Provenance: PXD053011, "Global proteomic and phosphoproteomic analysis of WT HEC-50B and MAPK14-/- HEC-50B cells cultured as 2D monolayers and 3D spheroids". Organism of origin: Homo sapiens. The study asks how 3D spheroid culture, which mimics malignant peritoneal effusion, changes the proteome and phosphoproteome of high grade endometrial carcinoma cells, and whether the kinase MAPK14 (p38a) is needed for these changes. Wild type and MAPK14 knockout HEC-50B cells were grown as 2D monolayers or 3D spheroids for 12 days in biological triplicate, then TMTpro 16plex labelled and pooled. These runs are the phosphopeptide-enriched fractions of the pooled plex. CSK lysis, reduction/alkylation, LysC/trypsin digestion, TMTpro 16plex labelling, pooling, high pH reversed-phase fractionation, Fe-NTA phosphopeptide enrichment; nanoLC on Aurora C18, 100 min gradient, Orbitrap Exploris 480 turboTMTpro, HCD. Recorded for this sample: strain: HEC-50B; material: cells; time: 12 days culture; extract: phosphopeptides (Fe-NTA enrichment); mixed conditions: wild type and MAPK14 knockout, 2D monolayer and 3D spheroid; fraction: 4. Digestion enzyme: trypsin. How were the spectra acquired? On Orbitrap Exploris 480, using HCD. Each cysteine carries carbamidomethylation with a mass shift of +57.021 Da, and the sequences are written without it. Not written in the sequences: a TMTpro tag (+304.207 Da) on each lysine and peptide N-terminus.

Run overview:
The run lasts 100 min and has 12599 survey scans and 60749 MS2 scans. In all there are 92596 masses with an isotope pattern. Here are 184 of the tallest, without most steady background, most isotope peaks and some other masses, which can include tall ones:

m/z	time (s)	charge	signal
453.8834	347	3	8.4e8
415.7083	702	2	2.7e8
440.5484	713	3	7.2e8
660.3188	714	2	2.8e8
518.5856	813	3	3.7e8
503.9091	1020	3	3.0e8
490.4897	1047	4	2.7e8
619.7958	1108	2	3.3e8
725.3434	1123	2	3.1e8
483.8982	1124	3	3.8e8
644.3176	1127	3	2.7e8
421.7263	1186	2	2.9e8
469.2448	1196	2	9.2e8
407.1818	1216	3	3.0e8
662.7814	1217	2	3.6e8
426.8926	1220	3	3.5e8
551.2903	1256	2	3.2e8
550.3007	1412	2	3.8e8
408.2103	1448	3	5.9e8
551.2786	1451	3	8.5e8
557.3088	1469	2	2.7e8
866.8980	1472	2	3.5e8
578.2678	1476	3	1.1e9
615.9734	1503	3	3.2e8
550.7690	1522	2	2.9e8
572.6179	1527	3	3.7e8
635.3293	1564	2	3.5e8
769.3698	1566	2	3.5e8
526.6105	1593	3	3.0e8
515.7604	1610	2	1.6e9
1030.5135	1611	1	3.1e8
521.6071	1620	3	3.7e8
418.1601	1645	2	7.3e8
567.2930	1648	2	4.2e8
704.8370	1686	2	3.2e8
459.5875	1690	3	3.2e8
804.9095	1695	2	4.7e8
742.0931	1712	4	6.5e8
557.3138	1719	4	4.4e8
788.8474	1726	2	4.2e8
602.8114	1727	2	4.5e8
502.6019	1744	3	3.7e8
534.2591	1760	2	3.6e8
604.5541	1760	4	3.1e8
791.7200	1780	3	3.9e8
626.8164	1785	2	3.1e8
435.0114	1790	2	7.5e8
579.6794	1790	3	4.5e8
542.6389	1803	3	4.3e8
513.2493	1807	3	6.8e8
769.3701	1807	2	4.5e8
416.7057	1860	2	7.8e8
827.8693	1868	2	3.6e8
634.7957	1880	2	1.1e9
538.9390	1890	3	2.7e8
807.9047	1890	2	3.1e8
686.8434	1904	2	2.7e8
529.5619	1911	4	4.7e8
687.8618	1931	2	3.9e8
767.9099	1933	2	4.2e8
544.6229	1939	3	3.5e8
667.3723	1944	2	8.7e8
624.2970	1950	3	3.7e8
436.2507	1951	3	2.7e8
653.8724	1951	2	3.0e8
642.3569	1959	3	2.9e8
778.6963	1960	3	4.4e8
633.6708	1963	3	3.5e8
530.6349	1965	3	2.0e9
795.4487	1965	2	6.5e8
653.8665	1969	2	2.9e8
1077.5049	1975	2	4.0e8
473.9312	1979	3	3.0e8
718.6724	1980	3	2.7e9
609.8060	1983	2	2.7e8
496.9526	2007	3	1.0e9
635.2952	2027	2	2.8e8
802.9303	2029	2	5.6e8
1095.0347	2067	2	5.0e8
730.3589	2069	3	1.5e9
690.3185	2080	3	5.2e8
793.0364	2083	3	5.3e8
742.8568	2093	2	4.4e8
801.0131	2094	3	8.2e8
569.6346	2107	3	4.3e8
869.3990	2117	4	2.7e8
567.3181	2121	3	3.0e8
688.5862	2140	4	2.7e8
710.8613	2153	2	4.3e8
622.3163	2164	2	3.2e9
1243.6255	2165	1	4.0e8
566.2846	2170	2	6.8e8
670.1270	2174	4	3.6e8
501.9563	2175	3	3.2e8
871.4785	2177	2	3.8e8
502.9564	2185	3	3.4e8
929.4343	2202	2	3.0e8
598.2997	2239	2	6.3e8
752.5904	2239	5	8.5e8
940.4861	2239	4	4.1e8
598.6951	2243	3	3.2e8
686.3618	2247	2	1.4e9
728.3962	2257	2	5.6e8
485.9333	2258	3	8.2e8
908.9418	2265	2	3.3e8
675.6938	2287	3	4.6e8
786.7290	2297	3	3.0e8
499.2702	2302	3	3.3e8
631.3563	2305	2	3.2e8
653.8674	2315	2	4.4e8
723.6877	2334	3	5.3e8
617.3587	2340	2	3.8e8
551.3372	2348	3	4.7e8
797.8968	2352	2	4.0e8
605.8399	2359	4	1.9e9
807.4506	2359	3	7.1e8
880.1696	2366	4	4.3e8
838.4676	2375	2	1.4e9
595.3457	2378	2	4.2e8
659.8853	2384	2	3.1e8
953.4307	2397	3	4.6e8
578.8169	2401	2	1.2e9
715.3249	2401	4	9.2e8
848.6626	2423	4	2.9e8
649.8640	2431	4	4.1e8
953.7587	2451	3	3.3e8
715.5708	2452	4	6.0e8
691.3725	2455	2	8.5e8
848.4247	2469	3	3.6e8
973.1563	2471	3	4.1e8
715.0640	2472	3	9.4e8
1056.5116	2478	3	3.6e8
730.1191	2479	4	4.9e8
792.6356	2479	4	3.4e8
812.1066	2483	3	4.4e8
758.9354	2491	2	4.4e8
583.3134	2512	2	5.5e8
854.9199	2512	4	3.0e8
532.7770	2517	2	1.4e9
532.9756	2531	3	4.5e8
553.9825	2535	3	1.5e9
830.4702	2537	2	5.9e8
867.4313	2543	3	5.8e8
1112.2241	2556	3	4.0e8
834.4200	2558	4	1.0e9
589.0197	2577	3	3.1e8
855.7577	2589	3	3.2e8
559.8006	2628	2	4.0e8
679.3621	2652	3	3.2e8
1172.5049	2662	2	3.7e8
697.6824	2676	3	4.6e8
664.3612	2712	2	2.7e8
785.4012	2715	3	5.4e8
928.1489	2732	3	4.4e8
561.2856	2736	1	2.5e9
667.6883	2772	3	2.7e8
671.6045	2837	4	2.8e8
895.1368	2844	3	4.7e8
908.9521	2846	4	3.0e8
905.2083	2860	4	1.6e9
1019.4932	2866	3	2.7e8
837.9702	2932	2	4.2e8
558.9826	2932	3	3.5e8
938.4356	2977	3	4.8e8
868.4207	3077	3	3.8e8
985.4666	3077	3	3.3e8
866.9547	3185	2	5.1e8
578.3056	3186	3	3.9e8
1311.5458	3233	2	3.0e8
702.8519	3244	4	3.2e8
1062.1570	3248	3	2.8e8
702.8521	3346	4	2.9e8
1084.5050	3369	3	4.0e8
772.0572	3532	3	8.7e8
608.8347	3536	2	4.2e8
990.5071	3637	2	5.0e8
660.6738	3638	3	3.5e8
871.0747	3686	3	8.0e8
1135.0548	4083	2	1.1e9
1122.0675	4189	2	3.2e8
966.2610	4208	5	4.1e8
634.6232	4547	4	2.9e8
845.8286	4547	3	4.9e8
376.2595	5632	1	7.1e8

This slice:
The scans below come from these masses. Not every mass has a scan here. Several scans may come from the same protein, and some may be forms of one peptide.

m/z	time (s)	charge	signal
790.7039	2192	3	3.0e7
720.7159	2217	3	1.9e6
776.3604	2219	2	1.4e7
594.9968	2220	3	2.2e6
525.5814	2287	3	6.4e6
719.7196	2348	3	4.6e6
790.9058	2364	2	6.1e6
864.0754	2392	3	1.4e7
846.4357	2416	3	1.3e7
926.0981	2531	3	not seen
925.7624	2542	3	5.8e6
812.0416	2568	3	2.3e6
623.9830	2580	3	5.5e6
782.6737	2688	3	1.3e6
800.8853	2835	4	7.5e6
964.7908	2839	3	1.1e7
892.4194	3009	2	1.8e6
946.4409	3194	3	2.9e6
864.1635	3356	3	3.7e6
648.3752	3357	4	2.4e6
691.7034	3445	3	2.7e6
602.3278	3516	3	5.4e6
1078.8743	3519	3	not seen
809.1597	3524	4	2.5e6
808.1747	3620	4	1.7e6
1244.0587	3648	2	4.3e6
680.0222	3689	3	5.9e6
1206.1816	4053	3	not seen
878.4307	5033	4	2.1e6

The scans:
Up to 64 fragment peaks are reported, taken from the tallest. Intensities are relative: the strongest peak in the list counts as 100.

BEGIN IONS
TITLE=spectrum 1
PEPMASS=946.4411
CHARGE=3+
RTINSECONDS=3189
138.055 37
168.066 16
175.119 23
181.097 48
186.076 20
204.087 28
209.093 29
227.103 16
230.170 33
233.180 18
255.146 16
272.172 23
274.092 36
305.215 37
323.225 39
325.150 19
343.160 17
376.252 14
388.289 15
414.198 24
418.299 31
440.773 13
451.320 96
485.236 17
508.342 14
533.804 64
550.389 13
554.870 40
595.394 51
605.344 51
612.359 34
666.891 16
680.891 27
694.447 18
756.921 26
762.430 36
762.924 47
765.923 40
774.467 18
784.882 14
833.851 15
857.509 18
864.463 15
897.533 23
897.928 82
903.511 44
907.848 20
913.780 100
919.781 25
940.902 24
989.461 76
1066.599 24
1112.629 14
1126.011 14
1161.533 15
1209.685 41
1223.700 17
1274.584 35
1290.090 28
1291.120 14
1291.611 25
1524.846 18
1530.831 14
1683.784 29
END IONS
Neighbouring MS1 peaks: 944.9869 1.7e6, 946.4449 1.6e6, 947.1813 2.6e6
Labelled peaks:
m/z 175.119: y1
m/z 255.146: y2-NH3
m/z 272.172: y2
m/z 305.215: tag ion
m/z 418.299: b1
m/z 440.773: y7^2+
m/z 533.804: y9^2+
m/z 595.394: y5
m/z 762.430: b5
m/z 784.882: y13^2+
m/z 897.928: y15^2+
m/z 913.780: p-H3PO4^3+
m/z 989.461: y18-H3PO4^2+
m/z 1066.599: y9
m/z 1126.011: y21-H3PO4^2+
m/z 1161.533: y22-H3PO4^2+
m/z 1274.584: b21-H2O^2+
Suggested sequence: LASADGGS(ph)PEEEEDGEREPLLPR
P(correct): 0.90

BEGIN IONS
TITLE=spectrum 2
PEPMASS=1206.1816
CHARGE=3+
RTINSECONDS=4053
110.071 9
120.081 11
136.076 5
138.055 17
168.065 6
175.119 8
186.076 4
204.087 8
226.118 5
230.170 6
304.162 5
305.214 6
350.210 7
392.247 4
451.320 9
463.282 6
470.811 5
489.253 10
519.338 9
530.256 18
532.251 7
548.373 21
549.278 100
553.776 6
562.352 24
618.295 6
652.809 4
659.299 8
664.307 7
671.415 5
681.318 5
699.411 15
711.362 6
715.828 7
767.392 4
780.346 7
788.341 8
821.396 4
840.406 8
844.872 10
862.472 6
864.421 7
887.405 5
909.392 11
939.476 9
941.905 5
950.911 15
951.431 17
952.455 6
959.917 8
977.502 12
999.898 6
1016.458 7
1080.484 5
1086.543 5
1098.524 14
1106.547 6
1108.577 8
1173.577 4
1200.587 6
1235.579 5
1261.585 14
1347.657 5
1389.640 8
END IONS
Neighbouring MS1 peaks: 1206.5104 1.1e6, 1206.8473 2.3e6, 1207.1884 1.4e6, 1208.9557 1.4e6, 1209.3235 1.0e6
Labelled peaks:
m/z 110.071: imm H
m/z 120.081: imm F
m/z 136.076: imm Y
m/z 175.119: y1
m/z 305.214: tag ion
m/z 350.210: b4^2+
m/z 392.247: b1
m/z 463.282: b2
m/z 489.253: b6^2+
m/z 532.251: y4-NH3
m/z 549.278: y4
m/z 553.776: b7^2+
m/z 562.352: b3
m/z 618.295: b8^2+
m/z 652.809: b9-H3PO4^2+
m/z 664.307: y5
m/z 671.415: a4
m/z 681.318: b10-H3PO4^2+
m/z 699.411: b4
m/z 862.472: b5
m/z 864.421: y7
m/z 977.502: b6
m/z 1098.524: y9
m/z 1106.547: b7
m/z 1235.579: b8
m/z 1261.585: y10
m/z 1389.640: y11
Suggested sequence: SAVHYDEES(ph)GSEEET(ph)LQYFSTVDPNYR
P(correct): 0.50
Alternative assignments: SAVHYDEES(ph)GS(ph)EEETLQYFSTVDPNYR, 0.40

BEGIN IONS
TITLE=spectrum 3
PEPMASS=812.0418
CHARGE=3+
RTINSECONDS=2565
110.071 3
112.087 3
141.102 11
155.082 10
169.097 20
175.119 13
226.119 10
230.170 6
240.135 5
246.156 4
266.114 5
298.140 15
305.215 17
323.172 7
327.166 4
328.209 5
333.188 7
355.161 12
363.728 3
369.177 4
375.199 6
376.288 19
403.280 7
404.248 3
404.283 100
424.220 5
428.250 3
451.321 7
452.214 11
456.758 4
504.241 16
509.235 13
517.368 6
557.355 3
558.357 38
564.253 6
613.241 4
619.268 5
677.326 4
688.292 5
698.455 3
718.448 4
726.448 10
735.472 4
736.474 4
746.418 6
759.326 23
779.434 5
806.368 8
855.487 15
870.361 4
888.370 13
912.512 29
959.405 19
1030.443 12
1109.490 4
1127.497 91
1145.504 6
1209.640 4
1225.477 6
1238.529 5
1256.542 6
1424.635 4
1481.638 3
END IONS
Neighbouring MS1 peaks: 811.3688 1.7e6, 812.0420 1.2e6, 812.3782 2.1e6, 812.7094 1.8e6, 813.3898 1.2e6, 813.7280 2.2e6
Labelled peaks:
m/z 112.087: imm R-NH3
m/z 141.102: internal PA-CO
m/z 155.082: internal PG
m/z 169.097: internal PA
m/z 175.119: y1
m/z 226.119: internal GPA
m/z 240.135: internal PAA
m/z 298.140: internal PAE
m/z 305.215: tag ion
m/z 323.172: internal PGPA
m/z 355.161: internal GPAE
m/z 369.177: internal AEPA
m/z 375.199: y3
m/z 376.288: a1
m/z 404.283: b1
m/z 452.214: internal PGPAE
m/z 504.241: y4
m/z 509.235: internal PGPAEG
m/z 558.357: b3
m/z 564.253: y11-H3PO4^2+
m/z 613.241: y11^2+
m/z 619.268: y5
m/z 688.292: y6-H3PO4
m/z 698.455: a5
m/z 726.448: b5
m/z 759.326: y7-H3PO4
m/z 806.368: p-NH3^3+
m/z 855.487: b6
m/z 888.370: y8-H3PO4
m/z 912.512: b7
m/z 959.405: y9-H3PO4
m/z 1030.443: y10-H3PO4
m/z 1127.497: y11-H3PO4
m/z 1209.640: b10
m/z 1225.477: y11
m/z 1256.542: y12-H3PO4
m/z 1424.635: y14-H3PO4
m/z 1481.638: y15-H3PO4
Suggested sequence: VPGPAEGPAEPAAEAS(ph)DEAER
P(correct): 0.99

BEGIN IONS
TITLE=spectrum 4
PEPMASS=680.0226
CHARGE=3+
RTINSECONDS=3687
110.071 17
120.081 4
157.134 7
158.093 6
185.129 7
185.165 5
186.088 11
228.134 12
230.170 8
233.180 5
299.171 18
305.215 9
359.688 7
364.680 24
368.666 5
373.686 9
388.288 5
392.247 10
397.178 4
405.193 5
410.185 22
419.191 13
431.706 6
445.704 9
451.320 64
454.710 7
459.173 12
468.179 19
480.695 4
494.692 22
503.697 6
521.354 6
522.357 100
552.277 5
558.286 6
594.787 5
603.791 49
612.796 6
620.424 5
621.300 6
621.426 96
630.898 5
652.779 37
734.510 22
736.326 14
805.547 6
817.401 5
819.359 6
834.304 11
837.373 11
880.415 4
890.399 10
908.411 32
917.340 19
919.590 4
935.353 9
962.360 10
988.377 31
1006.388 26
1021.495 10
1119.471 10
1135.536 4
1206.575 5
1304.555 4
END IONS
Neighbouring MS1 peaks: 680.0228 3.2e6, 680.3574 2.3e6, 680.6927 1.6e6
Labelled peaks:
m/z 157.134: internal AL-CO
m/z 158.093: internal NA-CO
m/z 185.129: internal AL
m/z 186.088: internal NA
m/z 228.134: internal LN
m/z 299.171: internal ALN
m/z 305.215: tag ion
m/z 392.247: b1
m/z 451.320: y1
m/z 522.357: y2
m/z 552.277: b2
m/z 621.300: b3-H3PO4
m/z 621.426: y3
m/z 734.510: y4
m/z 736.326: b4-H3PO4
m/z 805.547: y5
m/z 834.304: b4
m/z 837.373: b5-H3PO4
m/z 908.411: b6-H3PO4
m/z 917.340: b5-H2O
m/z 919.590: y6
m/z 935.353: b5
m/z 988.377: b6-H2O
m/z 1006.388: b6
m/z 1021.495: b7-H3PO4
m/z 1119.471: b7
m/z 1135.536: b8-H3PO4
m/z 1206.575: b9-H3PO4
m/z 1304.555: b9
Suggested sequence: SCS(ph)DTALNAIVAK
P(correct): 0.98

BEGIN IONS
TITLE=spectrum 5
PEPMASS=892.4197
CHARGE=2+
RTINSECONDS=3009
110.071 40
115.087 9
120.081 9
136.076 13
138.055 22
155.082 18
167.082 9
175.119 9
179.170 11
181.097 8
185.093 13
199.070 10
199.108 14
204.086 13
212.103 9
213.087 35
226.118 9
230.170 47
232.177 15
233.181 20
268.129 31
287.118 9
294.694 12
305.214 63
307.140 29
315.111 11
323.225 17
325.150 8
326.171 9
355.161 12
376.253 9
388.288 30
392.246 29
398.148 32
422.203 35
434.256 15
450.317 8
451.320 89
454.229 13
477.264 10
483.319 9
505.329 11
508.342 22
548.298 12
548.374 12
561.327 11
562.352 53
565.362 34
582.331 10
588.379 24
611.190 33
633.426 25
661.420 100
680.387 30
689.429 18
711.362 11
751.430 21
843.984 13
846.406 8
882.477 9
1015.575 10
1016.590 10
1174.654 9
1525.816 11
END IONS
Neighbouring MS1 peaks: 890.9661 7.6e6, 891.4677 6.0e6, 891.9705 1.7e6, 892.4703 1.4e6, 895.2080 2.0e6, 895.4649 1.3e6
Labelled peaks:
m/z 199.108: y2-H3PO4
m/z 305.214: tag ion
m/z 392.246: b1
m/z 505.329: b2
m/z 562.352: b3
m/z 611.190: y5
m/z 633.426: a4
m/z 661.420: b4
m/z 1015.575: b8
Suggested sequence: SLGVPAGEASPGCT(ph)P
P(correct): 0.50
Alternative assignments: SLGVPAGEAS(ph)PGCTP, 0.45

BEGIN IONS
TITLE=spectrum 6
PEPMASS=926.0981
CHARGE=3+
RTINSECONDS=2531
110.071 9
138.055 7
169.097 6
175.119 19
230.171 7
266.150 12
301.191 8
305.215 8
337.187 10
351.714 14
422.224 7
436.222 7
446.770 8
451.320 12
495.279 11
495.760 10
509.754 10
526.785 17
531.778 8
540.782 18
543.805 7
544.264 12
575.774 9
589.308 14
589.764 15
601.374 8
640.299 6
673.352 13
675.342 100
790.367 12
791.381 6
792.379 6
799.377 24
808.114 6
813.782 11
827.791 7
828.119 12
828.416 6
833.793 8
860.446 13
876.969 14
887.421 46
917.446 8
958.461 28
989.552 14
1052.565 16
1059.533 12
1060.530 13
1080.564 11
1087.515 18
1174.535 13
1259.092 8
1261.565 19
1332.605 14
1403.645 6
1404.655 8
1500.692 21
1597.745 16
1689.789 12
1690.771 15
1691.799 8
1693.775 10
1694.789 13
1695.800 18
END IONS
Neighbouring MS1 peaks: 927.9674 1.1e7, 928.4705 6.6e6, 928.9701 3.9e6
Labelled peaks:
m/z 169.097: internal PA
m/z 175.119: y1
m/z 266.150: internal PPA
m/z 301.191: b3-H3PO4^2+
m/z 305.215: tag ion
m/z 337.187: internal PPAA
m/z 351.714: b4-H3PO4^2+
m/z 436.222: b5^2+
m/z 509.754: b6^2+
m/z 540.782: b7-H3PO4^2+
m/z 589.308: b8-H3PO4^2+
m/z 601.374: b3-H3PO4
m/z 673.352: b10-H3PO4^2+
m/z 675.342: y7
m/z 790.367: y8
m/z 792.379: b12-H2O^2+
m/z 799.377: y17^2+
m/z 887.421: y9
m/z 958.461: y10
m/z 1080.564: b7-H3PO4
m/z 1174.535: y12
m/z 1261.565: y13
m/z 1332.605: y14
m/z 1403.645: y15
m/z 1404.655: y15 isotope
m/z 1500.692: y16
m/z 1597.745: y17
Suggested sequence: RAS(ph)TAFCPPAASSEAPDGPSSTAR at M+1
P(correct): 0.95

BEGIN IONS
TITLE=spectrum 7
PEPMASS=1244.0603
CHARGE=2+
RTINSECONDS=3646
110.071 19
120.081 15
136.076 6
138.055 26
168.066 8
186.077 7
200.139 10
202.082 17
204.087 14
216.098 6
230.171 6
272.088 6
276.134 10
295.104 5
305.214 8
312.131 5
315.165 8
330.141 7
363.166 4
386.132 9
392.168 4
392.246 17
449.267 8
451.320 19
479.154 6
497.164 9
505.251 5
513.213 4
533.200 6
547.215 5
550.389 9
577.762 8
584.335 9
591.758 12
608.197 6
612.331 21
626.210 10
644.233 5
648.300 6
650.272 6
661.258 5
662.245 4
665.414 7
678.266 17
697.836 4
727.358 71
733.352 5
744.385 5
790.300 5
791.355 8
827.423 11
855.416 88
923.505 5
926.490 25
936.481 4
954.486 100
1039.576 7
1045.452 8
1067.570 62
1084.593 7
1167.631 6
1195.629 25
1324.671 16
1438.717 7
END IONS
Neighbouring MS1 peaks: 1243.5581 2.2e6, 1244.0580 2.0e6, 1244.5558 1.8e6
Labelled peaks: nothing assigned
Suggested sequence: no reliable match

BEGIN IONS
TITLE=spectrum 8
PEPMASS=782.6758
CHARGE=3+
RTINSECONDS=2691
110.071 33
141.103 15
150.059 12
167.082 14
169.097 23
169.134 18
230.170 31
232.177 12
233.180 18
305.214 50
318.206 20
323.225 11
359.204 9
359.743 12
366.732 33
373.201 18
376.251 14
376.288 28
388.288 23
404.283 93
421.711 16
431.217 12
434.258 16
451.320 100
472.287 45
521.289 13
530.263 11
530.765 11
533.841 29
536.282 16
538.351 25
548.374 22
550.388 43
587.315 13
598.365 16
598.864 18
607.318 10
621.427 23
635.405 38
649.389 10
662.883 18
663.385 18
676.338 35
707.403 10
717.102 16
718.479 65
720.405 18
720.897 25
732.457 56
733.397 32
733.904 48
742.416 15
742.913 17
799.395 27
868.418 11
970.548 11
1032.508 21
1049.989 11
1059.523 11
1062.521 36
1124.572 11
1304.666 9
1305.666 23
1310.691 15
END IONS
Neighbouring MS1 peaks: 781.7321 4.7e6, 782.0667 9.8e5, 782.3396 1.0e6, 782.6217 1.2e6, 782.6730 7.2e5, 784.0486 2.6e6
Labelled peaks: nothing assigned
Suggested sequence: no peptide assigned

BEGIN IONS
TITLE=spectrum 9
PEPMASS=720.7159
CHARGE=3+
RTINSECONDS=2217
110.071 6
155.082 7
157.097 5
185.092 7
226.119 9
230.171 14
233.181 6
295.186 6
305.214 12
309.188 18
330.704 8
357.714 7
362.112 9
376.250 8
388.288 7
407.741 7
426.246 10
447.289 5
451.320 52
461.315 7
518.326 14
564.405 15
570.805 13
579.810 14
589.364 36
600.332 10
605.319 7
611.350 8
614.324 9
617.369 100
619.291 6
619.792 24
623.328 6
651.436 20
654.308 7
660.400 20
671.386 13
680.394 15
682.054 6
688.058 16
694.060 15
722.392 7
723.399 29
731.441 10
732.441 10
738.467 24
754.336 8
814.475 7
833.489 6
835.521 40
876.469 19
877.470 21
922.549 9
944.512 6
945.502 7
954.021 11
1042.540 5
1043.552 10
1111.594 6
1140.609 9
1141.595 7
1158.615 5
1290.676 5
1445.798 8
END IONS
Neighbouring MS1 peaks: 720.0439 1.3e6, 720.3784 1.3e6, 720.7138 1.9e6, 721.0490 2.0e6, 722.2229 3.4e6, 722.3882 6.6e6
Labelled peaks:
m/z 157.097: internal PS-CO
m/z 185.092: internal PS
m/z 305.214: tag ion
m/z 309.188: b3-H3PO4^2+
m/z 357.714: b4-H3PO4^2+
m/z 362.112: internal S(ph)PP
m/z 451.320: y1
m/z 461.315: b1
m/z 564.405: y2
m/z 570.805: b9-H3PO4^2+
m/z 614.324: b10-H3PO4^2+
m/z 617.369: b3-H3PO4
m/z 619.792: b9^2+
m/z 651.436: y3
m/z 654.308: b10-H2O^2+
m/z 688.058: p-H3PO4^3+
m/z 723.399: y12^2+
m/z 738.467: y4
m/z 835.521: y5
m/z 922.549: y6
m/z 1140.609: b9-H3PO4
m/z 1445.798: y12
Suggested sequence: RSS(ph)PPSAGNSPSSLK
P(correct): 0.90
Alternative assignments: RS(ph)SPPSAGNSPSSLK, 0.10

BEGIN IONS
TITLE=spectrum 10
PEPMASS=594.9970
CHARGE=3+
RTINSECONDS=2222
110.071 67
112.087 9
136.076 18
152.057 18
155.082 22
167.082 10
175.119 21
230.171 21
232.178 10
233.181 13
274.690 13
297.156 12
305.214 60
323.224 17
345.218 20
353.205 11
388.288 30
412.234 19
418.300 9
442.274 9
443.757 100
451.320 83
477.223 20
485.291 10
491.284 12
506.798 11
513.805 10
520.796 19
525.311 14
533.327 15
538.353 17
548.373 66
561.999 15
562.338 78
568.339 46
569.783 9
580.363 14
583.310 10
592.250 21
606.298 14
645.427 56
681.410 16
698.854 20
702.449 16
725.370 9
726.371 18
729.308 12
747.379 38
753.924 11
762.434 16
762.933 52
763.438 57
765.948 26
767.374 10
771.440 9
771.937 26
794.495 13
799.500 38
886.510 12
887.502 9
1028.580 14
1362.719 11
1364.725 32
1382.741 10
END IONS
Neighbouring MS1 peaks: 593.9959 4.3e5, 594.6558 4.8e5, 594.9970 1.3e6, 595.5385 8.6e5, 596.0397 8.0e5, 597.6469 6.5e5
Labelled peaks:
m/z 112.087: imm R-NH3
m/z 274.690: y2^2+
m/z 305.214: tag ion
m/z 345.218: b3^2+
m/z 418.300: b1
m/z 443.757: b5-H3PO4^2+
m/z 451.320: y1
m/z 520.796: b7-H3PO4^2+
m/z 533.327: b2
m/z 548.373: y2
m/z 562.338: p-H3PO4^3+
m/z 569.783: b7^2+
m/z 645.427: y3
m/z 702.449: y4
m/z 799.500: y5
m/z 886.510: b5-H3PO4
Suggested sequence: LDRQS(ph)PGPPK
P(correct): 0.99

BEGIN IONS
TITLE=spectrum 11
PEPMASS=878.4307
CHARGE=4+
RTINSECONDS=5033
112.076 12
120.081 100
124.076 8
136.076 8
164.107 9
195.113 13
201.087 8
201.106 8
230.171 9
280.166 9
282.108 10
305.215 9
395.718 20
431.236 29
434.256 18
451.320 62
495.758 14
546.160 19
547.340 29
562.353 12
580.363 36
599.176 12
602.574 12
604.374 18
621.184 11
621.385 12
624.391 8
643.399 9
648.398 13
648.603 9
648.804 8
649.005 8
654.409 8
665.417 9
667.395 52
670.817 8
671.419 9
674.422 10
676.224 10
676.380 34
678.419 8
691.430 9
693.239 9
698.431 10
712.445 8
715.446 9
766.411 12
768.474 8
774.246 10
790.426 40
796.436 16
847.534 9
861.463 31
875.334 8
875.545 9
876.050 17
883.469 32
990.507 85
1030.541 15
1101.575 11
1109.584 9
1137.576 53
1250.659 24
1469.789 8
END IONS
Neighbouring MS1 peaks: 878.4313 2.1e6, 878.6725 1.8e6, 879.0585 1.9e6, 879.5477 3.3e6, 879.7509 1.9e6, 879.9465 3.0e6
Labelled peaks:
m/z 120.081: imm F
m/z 201.087: internal AE
m/z 305.215: tag ion
m/z 434.256: b1
m/z 451.320: y1
m/z 547.340: b2
m/z 562.353: y2-H2O
m/z 580.363: y2
m/z 667.395: y3
m/z 676.380: b3
m/z 790.426: b4
m/z 796.436: y4
m/z 861.463: b5
m/z 883.469: y5
m/z 990.507: b6
m/z 1030.541: y6
m/z 1101.575: y7
m/z 1109.584: a7
m/z 1137.576: b7
m/z 1250.659: b8
m/z 1469.789: y11
Suggested sequence: ELENAEFIPMPDS(ph)PSPLSAAFSESEK
P(correct): 0.55
Alternative assignments: ELENAEFIPMPDSPS(ph)PLSAAFSESEK, 0.40

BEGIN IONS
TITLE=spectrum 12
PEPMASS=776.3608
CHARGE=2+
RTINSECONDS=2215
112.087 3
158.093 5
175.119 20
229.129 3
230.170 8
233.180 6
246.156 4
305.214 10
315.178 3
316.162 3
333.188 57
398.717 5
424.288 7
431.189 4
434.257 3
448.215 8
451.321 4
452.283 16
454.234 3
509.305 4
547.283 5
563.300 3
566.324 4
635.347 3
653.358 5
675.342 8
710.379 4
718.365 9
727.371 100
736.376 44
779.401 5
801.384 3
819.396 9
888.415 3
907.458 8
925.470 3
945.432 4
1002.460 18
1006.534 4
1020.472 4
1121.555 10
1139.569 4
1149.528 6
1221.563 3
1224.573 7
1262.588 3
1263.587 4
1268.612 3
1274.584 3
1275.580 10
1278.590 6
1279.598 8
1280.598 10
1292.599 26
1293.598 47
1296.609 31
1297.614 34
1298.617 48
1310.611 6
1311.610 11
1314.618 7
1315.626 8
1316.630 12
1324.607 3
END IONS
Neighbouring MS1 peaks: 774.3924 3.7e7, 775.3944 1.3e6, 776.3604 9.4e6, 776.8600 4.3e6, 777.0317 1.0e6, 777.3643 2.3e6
Labelled peaks:
m/z 112.087: imm R-NH3
m/z 158.093: y1-NH3
m/z 175.119: y1
m/z 229.129: y2-NH3
m/z 246.156: y2
m/z 305.214: tag ion
m/z 315.178: y3-H2O
m/z 316.162: y3-NH3
m/z 333.188: y3
m/z 424.288: a1
m/z 431.189: y4-NH3
m/z 448.215: y4
m/z 452.283: b1
m/z 509.305: b2
m/z 547.283: y5
m/z 566.324: b3
m/z 635.347: b4-H2O
m/z 653.358: b4
m/z 675.342: y6
m/z 710.379: b5
m/z 727.371: p-H3PO4^2+
m/z 779.401: b6-H3PO4
m/z 801.384: y8-H3PO4
m/z 888.415: y9-H3PO4
m/z 907.458: b7-H3PO4
m/z 945.432: y10-H3PO4
m/z 1002.460: y11-H3PO4
m/z 1006.534: b8-H3PO4
m/z 1121.555: b9-H3PO4
Suggested sequence: FGGSGS(ph)QVDSAR
P(correct): 0.95

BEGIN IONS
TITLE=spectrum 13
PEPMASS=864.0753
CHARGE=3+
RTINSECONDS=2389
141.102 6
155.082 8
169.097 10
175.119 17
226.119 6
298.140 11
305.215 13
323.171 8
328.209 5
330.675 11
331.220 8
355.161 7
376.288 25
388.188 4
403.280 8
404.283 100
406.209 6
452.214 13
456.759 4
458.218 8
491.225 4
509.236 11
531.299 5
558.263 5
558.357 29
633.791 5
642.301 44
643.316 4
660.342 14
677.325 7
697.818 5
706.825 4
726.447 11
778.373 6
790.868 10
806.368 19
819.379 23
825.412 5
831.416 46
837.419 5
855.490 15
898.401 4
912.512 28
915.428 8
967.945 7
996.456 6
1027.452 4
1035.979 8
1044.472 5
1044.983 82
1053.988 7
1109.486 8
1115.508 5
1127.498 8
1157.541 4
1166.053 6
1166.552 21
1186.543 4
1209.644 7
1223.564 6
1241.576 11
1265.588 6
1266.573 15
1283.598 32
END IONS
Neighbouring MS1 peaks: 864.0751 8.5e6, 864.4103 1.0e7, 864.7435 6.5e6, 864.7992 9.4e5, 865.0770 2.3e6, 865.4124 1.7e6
Against scan 3, the neutral mass is about 156.10 Da heavier. Recurring here: scan 3's b1, b3, b5, b6, b7, b10 and y1. Shifted by that mass: scan 3's y3 to 531.299 (y4 here), y4 to 660.342 (y5 here).
Labelled peaks:
m/z 141.102: internal PA-CO
m/z 155.082: internal PG
m/z 169.097: internal PA
m/z 175.119: y1
m/z 226.119: internal GPA
m/z 298.140: internal PAE
m/z 305.215: tag ion
m/z 323.171: internal PGPA
m/z 330.675: y5^2+
m/z 331.220: y2
m/z 355.161: internal GPAE
m/z 376.288: a1
m/z 388.188: y6^2+
m/z 404.283: b1
m/z 452.214: internal PGPAE
m/z 458.218: y8-H3PO4^2+
m/z 509.236: internal PGPAEG
m/z 531.299: y4
m/z 558.263: y10-H3PO4^2+
m/z 558.357: b3
m/z 642.301: y12-H3PO4^2+
m/z 643.316: y5-NH3
m/z 660.342: y5
m/z 706.825: y13-H3PO4^2+
m/z 726.447: b5
m/z 790.868: y15-H3PO4^2+
m/z 819.379: y16-H3PO4^2+
m/z 831.416: p-H3PO4^3+
m/z 855.490: b6
m/z 912.512: b7
m/z 915.428: y8-H3PO4
m/z 967.945: y19-H3PO4^2+
m/z 996.456: y20-H3PO4^2+
m/z 1044.472: y9-H3PO4
m/z 1044.983: y21-H3PO4^2+
m/z 1115.508: y10-H3PO4
m/z 1186.543: y11-H3PO4
m/z 1209.644: b10
m/z 1283.598: y12-H3PO4
Suggested sequence: VPGPAEGPAEPAAEAS(ph)DEAERR
P(correct): 0.99

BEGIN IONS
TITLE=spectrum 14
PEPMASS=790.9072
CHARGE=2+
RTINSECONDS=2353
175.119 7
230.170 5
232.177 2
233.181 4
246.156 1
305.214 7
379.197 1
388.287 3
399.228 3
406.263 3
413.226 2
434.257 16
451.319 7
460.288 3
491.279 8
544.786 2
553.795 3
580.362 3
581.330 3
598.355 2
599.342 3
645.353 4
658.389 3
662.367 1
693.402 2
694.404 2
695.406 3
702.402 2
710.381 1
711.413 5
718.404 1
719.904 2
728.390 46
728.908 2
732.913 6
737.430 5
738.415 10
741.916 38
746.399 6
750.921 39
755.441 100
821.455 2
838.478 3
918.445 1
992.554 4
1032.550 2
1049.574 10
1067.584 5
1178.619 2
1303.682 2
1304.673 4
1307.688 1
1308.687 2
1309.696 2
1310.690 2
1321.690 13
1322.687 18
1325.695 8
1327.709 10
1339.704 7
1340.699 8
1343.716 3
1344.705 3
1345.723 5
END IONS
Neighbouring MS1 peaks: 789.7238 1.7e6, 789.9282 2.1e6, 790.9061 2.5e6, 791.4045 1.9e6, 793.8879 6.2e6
Labelled peaks:
m/z 175.119: y1
m/z 246.156: y2
m/z 305.214: tag ion
m/z 406.263: a1
m/z 434.257: b1
m/z 460.288: y4
m/z 491.279: b2
m/z 581.330: internal PPTTLA
m/z 645.353: b4
m/z 658.389: y6
m/z 728.390: b5-H3PO4
m/z 737.430: y7-H2O
m/z 738.415: y7-NH3
m/z 741.916: p-H3PO4^2+
m/z 755.441: y7
m/z 838.478: y8-H3PO4
m/z 918.445: y8-H2O
m/z 992.554: y10-H3PO4
m/z 1049.574: y11-H3PO4
Suggested sequence: EGPGT(ph)PPTTLAR
P(correct): 0.99

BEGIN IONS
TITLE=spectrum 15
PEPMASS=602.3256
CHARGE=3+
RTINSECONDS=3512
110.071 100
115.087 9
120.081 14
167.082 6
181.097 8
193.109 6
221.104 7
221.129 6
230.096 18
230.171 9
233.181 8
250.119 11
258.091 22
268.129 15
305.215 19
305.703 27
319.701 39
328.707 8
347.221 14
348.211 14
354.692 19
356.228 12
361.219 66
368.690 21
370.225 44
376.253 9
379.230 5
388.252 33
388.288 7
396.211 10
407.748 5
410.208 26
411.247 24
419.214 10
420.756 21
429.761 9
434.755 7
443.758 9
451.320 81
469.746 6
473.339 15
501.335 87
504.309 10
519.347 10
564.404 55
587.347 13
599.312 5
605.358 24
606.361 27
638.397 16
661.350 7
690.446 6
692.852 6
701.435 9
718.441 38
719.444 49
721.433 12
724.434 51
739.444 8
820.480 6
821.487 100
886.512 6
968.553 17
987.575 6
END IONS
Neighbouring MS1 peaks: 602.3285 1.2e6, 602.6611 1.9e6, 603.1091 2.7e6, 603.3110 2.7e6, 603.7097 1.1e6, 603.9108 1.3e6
Labelled peaks:
m/z 110.071: imm H
m/z 120.081: imm F
m/z 230.096: internal PC-CO
m/z 258.091: internal PC
m/z 305.215: tag ion
m/z 319.701: b3-H3PO4^2+
m/z 368.690: b3^2+
m/z 370.225: b4-H3PO4^2+
m/z 410.208: b4-H2O^2+
m/z 411.247: y4^2+
m/z 419.214: b4^2+
m/z 443.758: b5-H3PO4^2+
m/z 451.320: y1
m/z 501.335: b2-H3PO4
m/z 564.404: y2
m/z 599.312: b2
m/z 638.397: b3-H3PO4
m/z 724.434: y3
m/z 739.444: b4-H3PO4
m/z 821.487: y4
m/z 886.512: b5-H3PO4
m/z 968.553: y5
Suggested sequence: T(ph)IHTFPCLK
P(correct): 0.99

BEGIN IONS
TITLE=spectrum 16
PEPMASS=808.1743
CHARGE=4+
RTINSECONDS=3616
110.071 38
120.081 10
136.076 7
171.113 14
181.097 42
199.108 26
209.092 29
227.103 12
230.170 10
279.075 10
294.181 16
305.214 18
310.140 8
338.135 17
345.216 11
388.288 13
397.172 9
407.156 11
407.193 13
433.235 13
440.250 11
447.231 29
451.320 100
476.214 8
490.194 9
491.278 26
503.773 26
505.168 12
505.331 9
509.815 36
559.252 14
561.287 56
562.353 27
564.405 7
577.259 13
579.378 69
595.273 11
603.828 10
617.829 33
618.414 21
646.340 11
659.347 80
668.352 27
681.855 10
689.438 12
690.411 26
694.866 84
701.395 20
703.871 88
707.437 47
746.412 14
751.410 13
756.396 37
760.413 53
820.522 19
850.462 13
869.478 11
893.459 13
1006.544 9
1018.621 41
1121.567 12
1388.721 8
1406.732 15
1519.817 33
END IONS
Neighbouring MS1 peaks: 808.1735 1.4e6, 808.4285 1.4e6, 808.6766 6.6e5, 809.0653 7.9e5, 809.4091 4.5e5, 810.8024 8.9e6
Labelled peaks:
m/z 110.071: imm H
m/z 171.113: internal TP-CO
m/z 181.097: internal TP-H2O
m/z 199.108: internal TP
m/z 209.092: internal PE-H2O
m/z 227.103: internal PE
m/z 279.075: internal PT(ph)
m/z 305.214: tag ion
m/z 440.250: internal PTLQ
m/z 447.231: b5^2+
m/z 451.320: y1
m/z 491.278: b2
m/z 503.773: b6^2+
m/z 505.168: internal PT(ph)PE
m/z 509.815: y6^2+
m/z 561.287: b7^2+
m/z 562.353: y2-NH3
m/z 579.378: y2
m/z 617.829: b8^2+
m/z 659.347: b9-H2O^2+
m/z 668.352: b9^2+
m/z 690.411: y3-NH3
m/z 694.866: b10-H2O^2+
m/z 703.871: b10^2+
m/z 707.437: y3
m/z 751.410: b11-H2O^2+
m/z 756.396: b4
m/z 760.413: b11^2+
m/z 820.522: y4
m/z 850.462: b13-H3PO4^2+
m/z 893.459: b5
m/z 1006.544: b6
m/z 1018.621: y6
m/z 1121.567: b7
m/z 1388.721: b10-H2O
m/z 1406.732: b10
m/z 1519.817: b11
Suggested sequence: ADQHHLDLTALPT(ph)PESTPTLQQK
P(correct): 0.85
Alternative assignments: ADQHHLDLTALPTPEST(ph)PTLQQK, 0.10; ADQHHLDLTALPTPES(ph)TPTLQQK, 0.05

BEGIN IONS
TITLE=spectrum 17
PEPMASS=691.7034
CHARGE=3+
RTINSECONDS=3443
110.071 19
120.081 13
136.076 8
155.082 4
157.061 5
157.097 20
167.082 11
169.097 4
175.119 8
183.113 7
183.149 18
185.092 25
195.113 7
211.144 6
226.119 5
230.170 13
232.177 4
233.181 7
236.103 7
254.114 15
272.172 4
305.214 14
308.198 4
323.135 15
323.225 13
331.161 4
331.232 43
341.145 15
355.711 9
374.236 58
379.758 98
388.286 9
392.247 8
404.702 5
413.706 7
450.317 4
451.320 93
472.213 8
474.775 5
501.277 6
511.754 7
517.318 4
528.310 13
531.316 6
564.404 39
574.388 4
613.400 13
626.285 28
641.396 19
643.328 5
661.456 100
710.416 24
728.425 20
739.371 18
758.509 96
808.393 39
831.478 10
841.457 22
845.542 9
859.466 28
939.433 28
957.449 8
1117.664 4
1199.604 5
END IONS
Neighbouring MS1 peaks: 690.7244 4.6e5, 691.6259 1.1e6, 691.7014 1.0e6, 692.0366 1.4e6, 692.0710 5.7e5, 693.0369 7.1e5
Labelled peaks:
m/z 155.082: internal PG
m/z 157.097: internal PS-CO
m/z 167.082: internal PS-H2O
m/z 183.149: internal PI-CO
m/z 185.092: internal PS
m/z 195.113: internal PP
m/z 211.144: internal PI
m/z 305.214: tag ion
m/z 308.198: internal PPI
m/z 331.232: y3^2+
m/z 379.758: y4^2+
m/z 451.320: y1
m/z 472.213: b1
m/z 528.310: b3-H3PO4
m/z 564.404: y2
m/z 626.285: b3
m/z 641.396: b4-H3PO4
m/z 661.456: y3
m/z 728.425: b5-H3PO4
m/z 739.371: b4
m/z 758.509: y4
m/z 808.393: b5-H2O
m/z 845.542: y5
m/z 859.466: b6-H3PO4
m/z 939.433: b6-H2O
m/z 957.449: b6
Suggested sequence: S(ph)PGLSMPSSSPPIK
P(correct): 0.99

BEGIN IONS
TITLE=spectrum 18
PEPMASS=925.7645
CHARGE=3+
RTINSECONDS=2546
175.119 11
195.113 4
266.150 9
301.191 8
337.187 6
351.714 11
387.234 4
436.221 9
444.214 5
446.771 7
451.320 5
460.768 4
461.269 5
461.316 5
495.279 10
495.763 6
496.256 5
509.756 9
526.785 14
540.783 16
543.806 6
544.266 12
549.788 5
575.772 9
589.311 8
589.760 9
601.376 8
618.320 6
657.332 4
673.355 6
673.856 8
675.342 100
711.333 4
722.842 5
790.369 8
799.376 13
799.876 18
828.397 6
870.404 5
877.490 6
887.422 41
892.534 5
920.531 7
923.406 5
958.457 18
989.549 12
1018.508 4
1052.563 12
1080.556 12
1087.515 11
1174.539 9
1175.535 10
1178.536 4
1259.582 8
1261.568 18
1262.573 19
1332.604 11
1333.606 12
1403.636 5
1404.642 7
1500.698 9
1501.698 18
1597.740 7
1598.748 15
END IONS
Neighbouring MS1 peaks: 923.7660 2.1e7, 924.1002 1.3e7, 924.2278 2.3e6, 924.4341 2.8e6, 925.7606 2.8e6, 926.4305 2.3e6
Labelled peaks:
m/z 175.119: y1
m/z 195.113: internal PP
m/z 266.150: internal PPA
m/z 301.191: b3-H3PO4^2+
m/z 337.187: internal PPAA
m/z 351.714: b4-H3PO4^2+
m/z 387.234: b5-H3PO4^2+
m/z 436.221: b5^2+
m/z 444.214: y9^2+
m/z 460.768: b6-H3PO4^2+
m/z 461.316: b1
m/z 509.756: b6^2+
m/z 540.783: b7-H3PO4^2+
m/z 589.311: b8-H3PO4^2+
m/z 601.376: b3-H3PO4
m/z 618.320: y6
m/z 657.332: y7-H2O
m/z 673.355: b10-H3PO4^2+
m/z 673.856: b10-H3PO4^2+ isotope
m/z 675.342: y7
m/z 790.369: y8
m/z 799.376: y17^2+
m/z 799.876: y17^2+ isotope
m/z 870.404: y9-NH3
m/z 887.422: y9
m/z 920.531: b6-H3PO4
m/z 958.457: y10
m/z 1018.508: b6
m/z 1080.556: b7-H3PO4
m/z 1174.539: y12
m/z 1175.535: y12 isotope
m/z 1178.536: b7
m/z 1261.568: y13
m/z 1262.573: y13 isotope
m/z 1332.604: y14
m/z 1333.606: y14 isotope
m/z 1403.636: y15
m/z 1404.642: y15 isotope
m/z 1500.698: y16
m/z 1597.740: y17
Suggested sequence: RAS(ph)TAFCPPAASSEAPDGPSSTAR
P(correct): 0.95

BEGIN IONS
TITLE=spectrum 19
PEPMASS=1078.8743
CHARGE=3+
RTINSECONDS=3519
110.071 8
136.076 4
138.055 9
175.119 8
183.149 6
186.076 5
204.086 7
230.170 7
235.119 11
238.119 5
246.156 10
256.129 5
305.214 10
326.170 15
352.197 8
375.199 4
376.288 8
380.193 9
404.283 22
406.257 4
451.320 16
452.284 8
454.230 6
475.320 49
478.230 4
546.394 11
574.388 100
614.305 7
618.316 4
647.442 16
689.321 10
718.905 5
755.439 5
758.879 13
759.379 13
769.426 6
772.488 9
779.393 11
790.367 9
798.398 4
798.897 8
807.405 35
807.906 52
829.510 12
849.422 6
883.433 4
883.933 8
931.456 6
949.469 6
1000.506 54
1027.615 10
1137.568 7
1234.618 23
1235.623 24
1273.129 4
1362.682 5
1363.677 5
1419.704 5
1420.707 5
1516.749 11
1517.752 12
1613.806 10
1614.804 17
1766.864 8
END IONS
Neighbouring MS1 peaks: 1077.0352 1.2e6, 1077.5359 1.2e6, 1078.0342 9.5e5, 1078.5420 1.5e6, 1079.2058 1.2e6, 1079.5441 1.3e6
Labelled peaks:
m/z 110.071: imm H
m/z 175.119: y1
m/z 235.119: internal PH
m/z 238.119: internal PTG-H2O
m/z 246.156: y2
m/z 256.129: internal PTG
m/z 305.214: tag ion
m/z 326.170: internal PLD
m/z 375.199: y3
m/z 376.288: a1
m/z 380.193: internal PPGGA
m/z 404.283: b1
m/z 454.230: internal PTGPT
m/z 475.320: b2
m/z 546.394: a3
m/z 574.388: b3
m/z 689.321: y6
m/z 758.879: y15^2+
m/z 759.379: y15^2+ isotope
m/z 772.488: b5
m/z 790.367: y7
m/z 798.398: y16-H2O^2+
m/z 798.897: y16-NH3^2+
m/z 807.405: y16^2+
m/z 807.906: y16^2+ isotope
m/z 829.510: b6
m/z 1000.506: y9
m/z 1027.615: b8
m/z 1137.568: y10
m/z 1234.618: y11
m/z 1235.623: y11 isotope
m/z 1362.682: y13
m/z 1363.677: y13 isotope
m/z 1419.704: y14
m/z 1420.707: y14 isotope
m/z 1516.749: y15
m/z 1517.752: y15 isotope
m/z 1613.806: y16
m/z 1614.804: y16 isotope
Suggested sequence: VAVPTGPTPLDST(ph)PPGGAPHPLTGQEEAR at M+1
P(correct): 0.55
Alternative assignments: VAVPTGPTPLDS(ph)TPPGGAPHPLTGQEEAR at M+1, 0.30; VAVPTGPT(ph)PLDSTPPGGAPHPLTGQEEAR at M+1, 0.15

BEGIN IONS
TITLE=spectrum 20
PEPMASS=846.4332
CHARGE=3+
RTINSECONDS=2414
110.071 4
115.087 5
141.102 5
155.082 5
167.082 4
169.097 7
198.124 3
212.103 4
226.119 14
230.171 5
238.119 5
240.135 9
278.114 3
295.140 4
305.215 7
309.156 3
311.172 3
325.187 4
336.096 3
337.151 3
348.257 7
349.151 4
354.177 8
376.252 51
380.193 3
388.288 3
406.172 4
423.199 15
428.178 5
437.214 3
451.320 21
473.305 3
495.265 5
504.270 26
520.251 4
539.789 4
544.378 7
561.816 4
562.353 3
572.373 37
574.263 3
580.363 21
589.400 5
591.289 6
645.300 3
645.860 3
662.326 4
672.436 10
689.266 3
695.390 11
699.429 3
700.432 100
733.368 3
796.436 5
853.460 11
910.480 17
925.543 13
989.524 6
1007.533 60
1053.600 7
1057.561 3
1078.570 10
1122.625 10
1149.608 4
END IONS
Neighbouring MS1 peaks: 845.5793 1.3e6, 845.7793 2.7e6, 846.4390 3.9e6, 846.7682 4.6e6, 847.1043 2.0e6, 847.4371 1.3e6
Labelled peaks:
m/z 141.102: internal PA-CO
m/z 155.082: internal PG
m/z 169.097: internal PA
m/z 198.124: internal QP-CO
m/z 212.103: internal PGG
m/z 226.119: internal QP
m/z 240.135: internal PAA
m/z 305.215: tag ion
m/z 311.172: internal PAAA
m/z 325.187: internal PVQ
m/z 336.096: internal S(ph)PA
m/z 348.257: a1
m/z 354.177: internal QPQ
m/z 376.252: b1
m/z 428.178: internal PGGTD
m/z 451.320: y1
m/z 473.305: b2
m/z 495.265: y7-H2O^2+
m/z 504.270: y7^2+
m/z 539.789: y8^2+
m/z 544.378: a3
m/z 562.353: y2-H2O
m/z 572.373: b3
m/z 580.363: y2
m/z 672.436: a4
m/z 689.266: internal PQQS(ph)PA
m/z 695.390: y3
m/z 700.432: b4
m/z 796.436: y4
m/z 853.460: y5
m/z 910.480: y6
m/z 925.543: b6
m/z 989.524: y7-H2O
m/z 1007.533: y7
m/z 1053.600: b7
m/z 1078.570: y8
m/z 1122.625: b8-H3PO4
m/z 1149.608: y9
Suggested sequence: APVQPQQS(ph)PAAAPGGTDEK
P(correct): 0.99

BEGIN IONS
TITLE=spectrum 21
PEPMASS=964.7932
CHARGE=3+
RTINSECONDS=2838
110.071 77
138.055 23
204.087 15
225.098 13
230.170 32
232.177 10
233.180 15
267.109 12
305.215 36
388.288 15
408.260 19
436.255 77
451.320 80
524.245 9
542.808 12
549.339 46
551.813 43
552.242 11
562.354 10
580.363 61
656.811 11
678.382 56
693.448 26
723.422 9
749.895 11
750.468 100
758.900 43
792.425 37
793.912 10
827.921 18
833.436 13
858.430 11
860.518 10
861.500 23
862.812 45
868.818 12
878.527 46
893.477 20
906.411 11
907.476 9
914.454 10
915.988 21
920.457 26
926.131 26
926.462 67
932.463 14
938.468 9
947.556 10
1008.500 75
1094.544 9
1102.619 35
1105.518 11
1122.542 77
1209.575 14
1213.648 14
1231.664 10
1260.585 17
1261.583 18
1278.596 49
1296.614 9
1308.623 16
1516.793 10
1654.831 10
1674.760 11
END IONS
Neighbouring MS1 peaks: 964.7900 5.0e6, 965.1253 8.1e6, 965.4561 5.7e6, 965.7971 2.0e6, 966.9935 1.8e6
Labelled peaks:
m/z 110.071: imm H
m/z 225.098: internal HS
m/z 267.109: internal EH
m/z 305.215: tag ion
m/z 408.260: a1
m/z 436.255: b1
m/z 451.320: y1
m/z 542.808: y7-H2O^2+
m/z 549.339: b2
m/z 551.813: y7^2+
m/z 552.242: internal PSTEH
m/z 562.354: y2-H2O
m/z 580.363: y2
m/z 678.382: b3
m/z 693.448: y3
m/z 749.895: y11-H2O^2+
m/z 750.468: y4
m/z 758.900: y11^2+
m/z 792.425: b4
m/z 860.518: y5-H2O
m/z 861.500: y5-NH3
m/z 878.527: y5
m/z 893.477: b5
m/z 947.556: y6-H2O
m/z 1008.500: b6
m/z 1094.544: a7
m/z 1102.619: y7
m/z 1105.518: b7-NH3
m/z 1122.542: b7
m/z 1209.575: b8
m/z 1213.648: y8-H2O
m/z 1231.664: y8
m/z 1278.596: b9-H3PO4
m/z 1516.793: y11
Suggested sequence: MLENTDNSS(ph)PSTEHSQGLEK
P(correct): 0.95

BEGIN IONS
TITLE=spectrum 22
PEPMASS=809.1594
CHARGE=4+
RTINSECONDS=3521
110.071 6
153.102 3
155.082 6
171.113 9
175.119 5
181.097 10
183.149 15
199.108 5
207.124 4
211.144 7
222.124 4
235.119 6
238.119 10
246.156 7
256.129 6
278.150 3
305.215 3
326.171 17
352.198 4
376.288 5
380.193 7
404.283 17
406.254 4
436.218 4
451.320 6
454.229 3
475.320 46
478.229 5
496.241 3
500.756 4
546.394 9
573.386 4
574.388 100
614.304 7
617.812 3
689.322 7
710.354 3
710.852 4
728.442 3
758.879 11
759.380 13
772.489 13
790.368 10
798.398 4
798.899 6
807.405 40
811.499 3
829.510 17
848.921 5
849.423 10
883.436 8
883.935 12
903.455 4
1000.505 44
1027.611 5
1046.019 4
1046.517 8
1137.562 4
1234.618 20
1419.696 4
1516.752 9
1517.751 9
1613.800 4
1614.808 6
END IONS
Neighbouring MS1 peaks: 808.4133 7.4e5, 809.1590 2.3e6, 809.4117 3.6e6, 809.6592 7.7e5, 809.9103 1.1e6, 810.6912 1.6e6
Labelled peaks:
m/z 110.071: imm H
m/z 155.082: internal GP
m/z 171.113: internal AV
m/z 175.119: y1
m/z 181.097: internal PT-H2O
m/z 183.149: internal PL-CO
m/z 199.108: internal PT
m/z 207.124: internal PH-CO
m/z 211.144: internal PL
m/z 235.119: internal PH
m/z 238.119: internal PTG-H2O
m/z 246.156: y2
m/z 256.129: internal PTG
m/z 305.215: tag ion
m/z 326.171: internal PLD
m/z 376.288: a1
m/z 380.193: internal PPGGA
m/z 404.283: b1
m/z 454.229: internal PTGPT
m/z 475.320: b2
m/z 500.756: y9^2+
m/z 546.394: a3
m/z 574.388: b3
m/z 617.812: y11^2+
m/z 689.322: y6
m/z 710.354: y14^2+
m/z 710.852: y14^2+ isotope
m/z 758.879: y15^2+
m/z 759.380: y15^2+ isotope
m/z 772.489: b5
m/z 790.368: y7
m/z 798.398: y16-H2O^2+
m/z 798.899: y16-NH3^2+
m/z 807.405: y16^2+
m/z 811.499: b6-H2O
m/z 829.510: b6
m/z 848.921: y17-H3PO4^2+
m/z 849.423: y17-H3PO4^2+ isotope
m/z 903.455: y8
m/z 1000.505: y9
m/z 1027.611: b8
m/z 1137.562: y10
m/z 1234.618: y11
m/z 1419.696: y14
m/z 1516.752: y15
m/z 1517.751: y15 isotope
m/z 1613.800: y16
m/z 1614.808: y16 isotope
Suggested sequence: VAVPTGPTPLDST(ph)PPGGAPHPLTGQEEAR
P(correct): 0.85
Alternative assignments: VAVPTGPTPLDS(ph)TPPGGAPHPLTGQEEAR, 0.10

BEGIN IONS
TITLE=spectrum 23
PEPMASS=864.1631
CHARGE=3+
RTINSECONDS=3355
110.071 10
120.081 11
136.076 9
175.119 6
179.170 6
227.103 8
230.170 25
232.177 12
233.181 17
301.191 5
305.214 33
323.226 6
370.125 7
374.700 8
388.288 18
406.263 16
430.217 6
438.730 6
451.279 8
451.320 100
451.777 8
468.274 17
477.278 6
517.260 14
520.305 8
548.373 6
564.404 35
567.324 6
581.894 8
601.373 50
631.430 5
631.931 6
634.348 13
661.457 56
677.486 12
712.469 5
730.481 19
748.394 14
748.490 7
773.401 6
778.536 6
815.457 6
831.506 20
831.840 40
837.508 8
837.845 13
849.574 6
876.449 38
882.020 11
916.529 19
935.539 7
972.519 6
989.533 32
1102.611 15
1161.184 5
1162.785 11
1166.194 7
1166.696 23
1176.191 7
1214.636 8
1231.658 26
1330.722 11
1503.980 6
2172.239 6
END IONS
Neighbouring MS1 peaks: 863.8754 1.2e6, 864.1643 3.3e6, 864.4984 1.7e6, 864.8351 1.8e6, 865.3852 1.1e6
Labelled peaks:
m/z 305.214: tag ion
m/z 406.263: b1
m/z 451.320: y1
m/z 520.305: b2
m/z 564.404: y2
m/z 581.894: y5-H3PO4^2+
m/z 631.430: y6-H3PO4^2+
m/z 631.931: y6-H3PO4^2+ isotope
m/z 634.348: b3
m/z 661.457: y3
m/z 730.481: y4-H3PO4
m/z 748.394: b4
m/z 831.506: p-H3PO4^3+
m/z 831.840: p-H3PO4^3+ isotope
m/z 876.449: b5
m/z 882.020: b10^2+
m/z 916.529: b11-H3PO4^2+
m/z 989.533: b6
m/z 1102.611: b7
m/z 1162.785: y5-H3PO4
m/z 1214.636: b8-NH3
m/z 1231.658: b8
m/z 1330.722: b9
m/z 1503.980: y8-H3PO4
Suggested sequence: TNNNQILEVKS(ph)PIK
P(correct): 0.99

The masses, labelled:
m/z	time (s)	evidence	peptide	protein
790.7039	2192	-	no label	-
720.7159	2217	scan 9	RSS(ph)PPSAGNSPSSLK (site uncertain)	KLF3
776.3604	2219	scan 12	FGGSGS(ph)QVDSAR	PSMD2
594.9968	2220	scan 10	LDRQS(ph)PGPPK	TMEM132A
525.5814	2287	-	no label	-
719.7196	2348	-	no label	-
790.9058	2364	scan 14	EGPGT(ph)PPTTLAR	PITPNM1
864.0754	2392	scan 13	VPGPAEGPAEPAAEAS(ph)DEAERR	TMEM132A
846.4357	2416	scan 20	APVQPQQS(ph)PAAAPGGTDEK	PSMD2
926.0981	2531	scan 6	RAS(ph)TAFCPPAASSEAPDGPSSTAR at M+1	PITPNM1
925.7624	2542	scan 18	RAS(ph)TAFCPPAASSEAPDGPSSTAR	PITPNM1
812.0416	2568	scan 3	VPGPAEGPAEPAAEAS(ph)DEAER	TMEM132A
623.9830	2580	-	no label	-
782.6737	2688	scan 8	no label	-
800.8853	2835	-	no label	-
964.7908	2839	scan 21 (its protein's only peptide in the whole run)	MLENTDNSS(ph)PSTEHSQGLEK	ZC3HAV1L (rests on one peptide)
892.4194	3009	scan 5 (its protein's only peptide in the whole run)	SLGVPAGEASPGCT(ph)P (site uncertain)	CPNE7 (rests on one peptide)
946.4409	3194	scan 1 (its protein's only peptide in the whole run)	LASADGGS(ph)PEEEEDGEREPLLPR	PI4K2B (rests on one peptide)
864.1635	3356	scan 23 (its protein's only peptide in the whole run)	TNNNQILEVKS(ph)PIK	MLLT3 (rests on one peptide)
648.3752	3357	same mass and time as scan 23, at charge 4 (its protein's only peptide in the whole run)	TNNNQILEVKS(ph)PIK	MLLT3 (rests on one peptide)
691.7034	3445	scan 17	S(ph)PGLSMPSSSPPIK	KLF3
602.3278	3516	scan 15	T(ph)IHTFPCLK	CDR2L
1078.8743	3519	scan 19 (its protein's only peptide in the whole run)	VAVPTGPTPLDST(ph)PPGGAPHPLTGQEEAR at M+1 (site uncertain)	USP19 (rests on one peptide)
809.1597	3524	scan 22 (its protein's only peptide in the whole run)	VAVPTGPTPLDST(ph)PPGGAPHPLTGQEEAR (site uncertain)	USP19 (rests on one peptide)
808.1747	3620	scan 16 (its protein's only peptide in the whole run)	ADQHHLDLTALPT(ph)PESTPTLQQK (site uncertain)	SEMA6A (rests on one peptide)
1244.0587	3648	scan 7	no label	-
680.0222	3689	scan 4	SCS(ph)DTALNAIVAK	CDR2L
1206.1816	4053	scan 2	SAVHYDEES(ph)GSEEET(ph)LQYFSTVDPNYR (site uncertain)	ATG2B
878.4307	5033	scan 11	ELENAEFIPMPDS(ph)PSPLSAAFSESEK (site uncertain)	NEK9

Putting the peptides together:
- Scans 3, 10 and 13: 3 peptides of Transmembrane protein 132A (TMEM132A, Q24JP5). These scans cover residues 514-535 and 909-918 of its 1023 residues.
- Scans 4 and 15: 2 peptides of Cerebellar degeneration-related protein 2-like (CDR2L, Q86X02). These scans cover residues 154-162 and 316-328 of its 465 residues.
- Scans 6, 14 and 18: 2 peptides of Membrane-associated phosphatidylinositol transfer protein 1 (PITPNM1, O00562). These scans cover residues 662-685 and 1219-1230 of its 1244 residues.
- Scans 9 and 17: 2 peptides of Krueppel-like factor 3 (KLF3, P57682). These scans cover residues 69-83 and 92-105 of its 345 residues.
- Scans 12 and 20: 2 peptides of 26S proteasome non-ATPase regulatory subunit 2 (PSMD2, Q13200). These scans cover residues 9-27 and 358-369 of its 908 residues.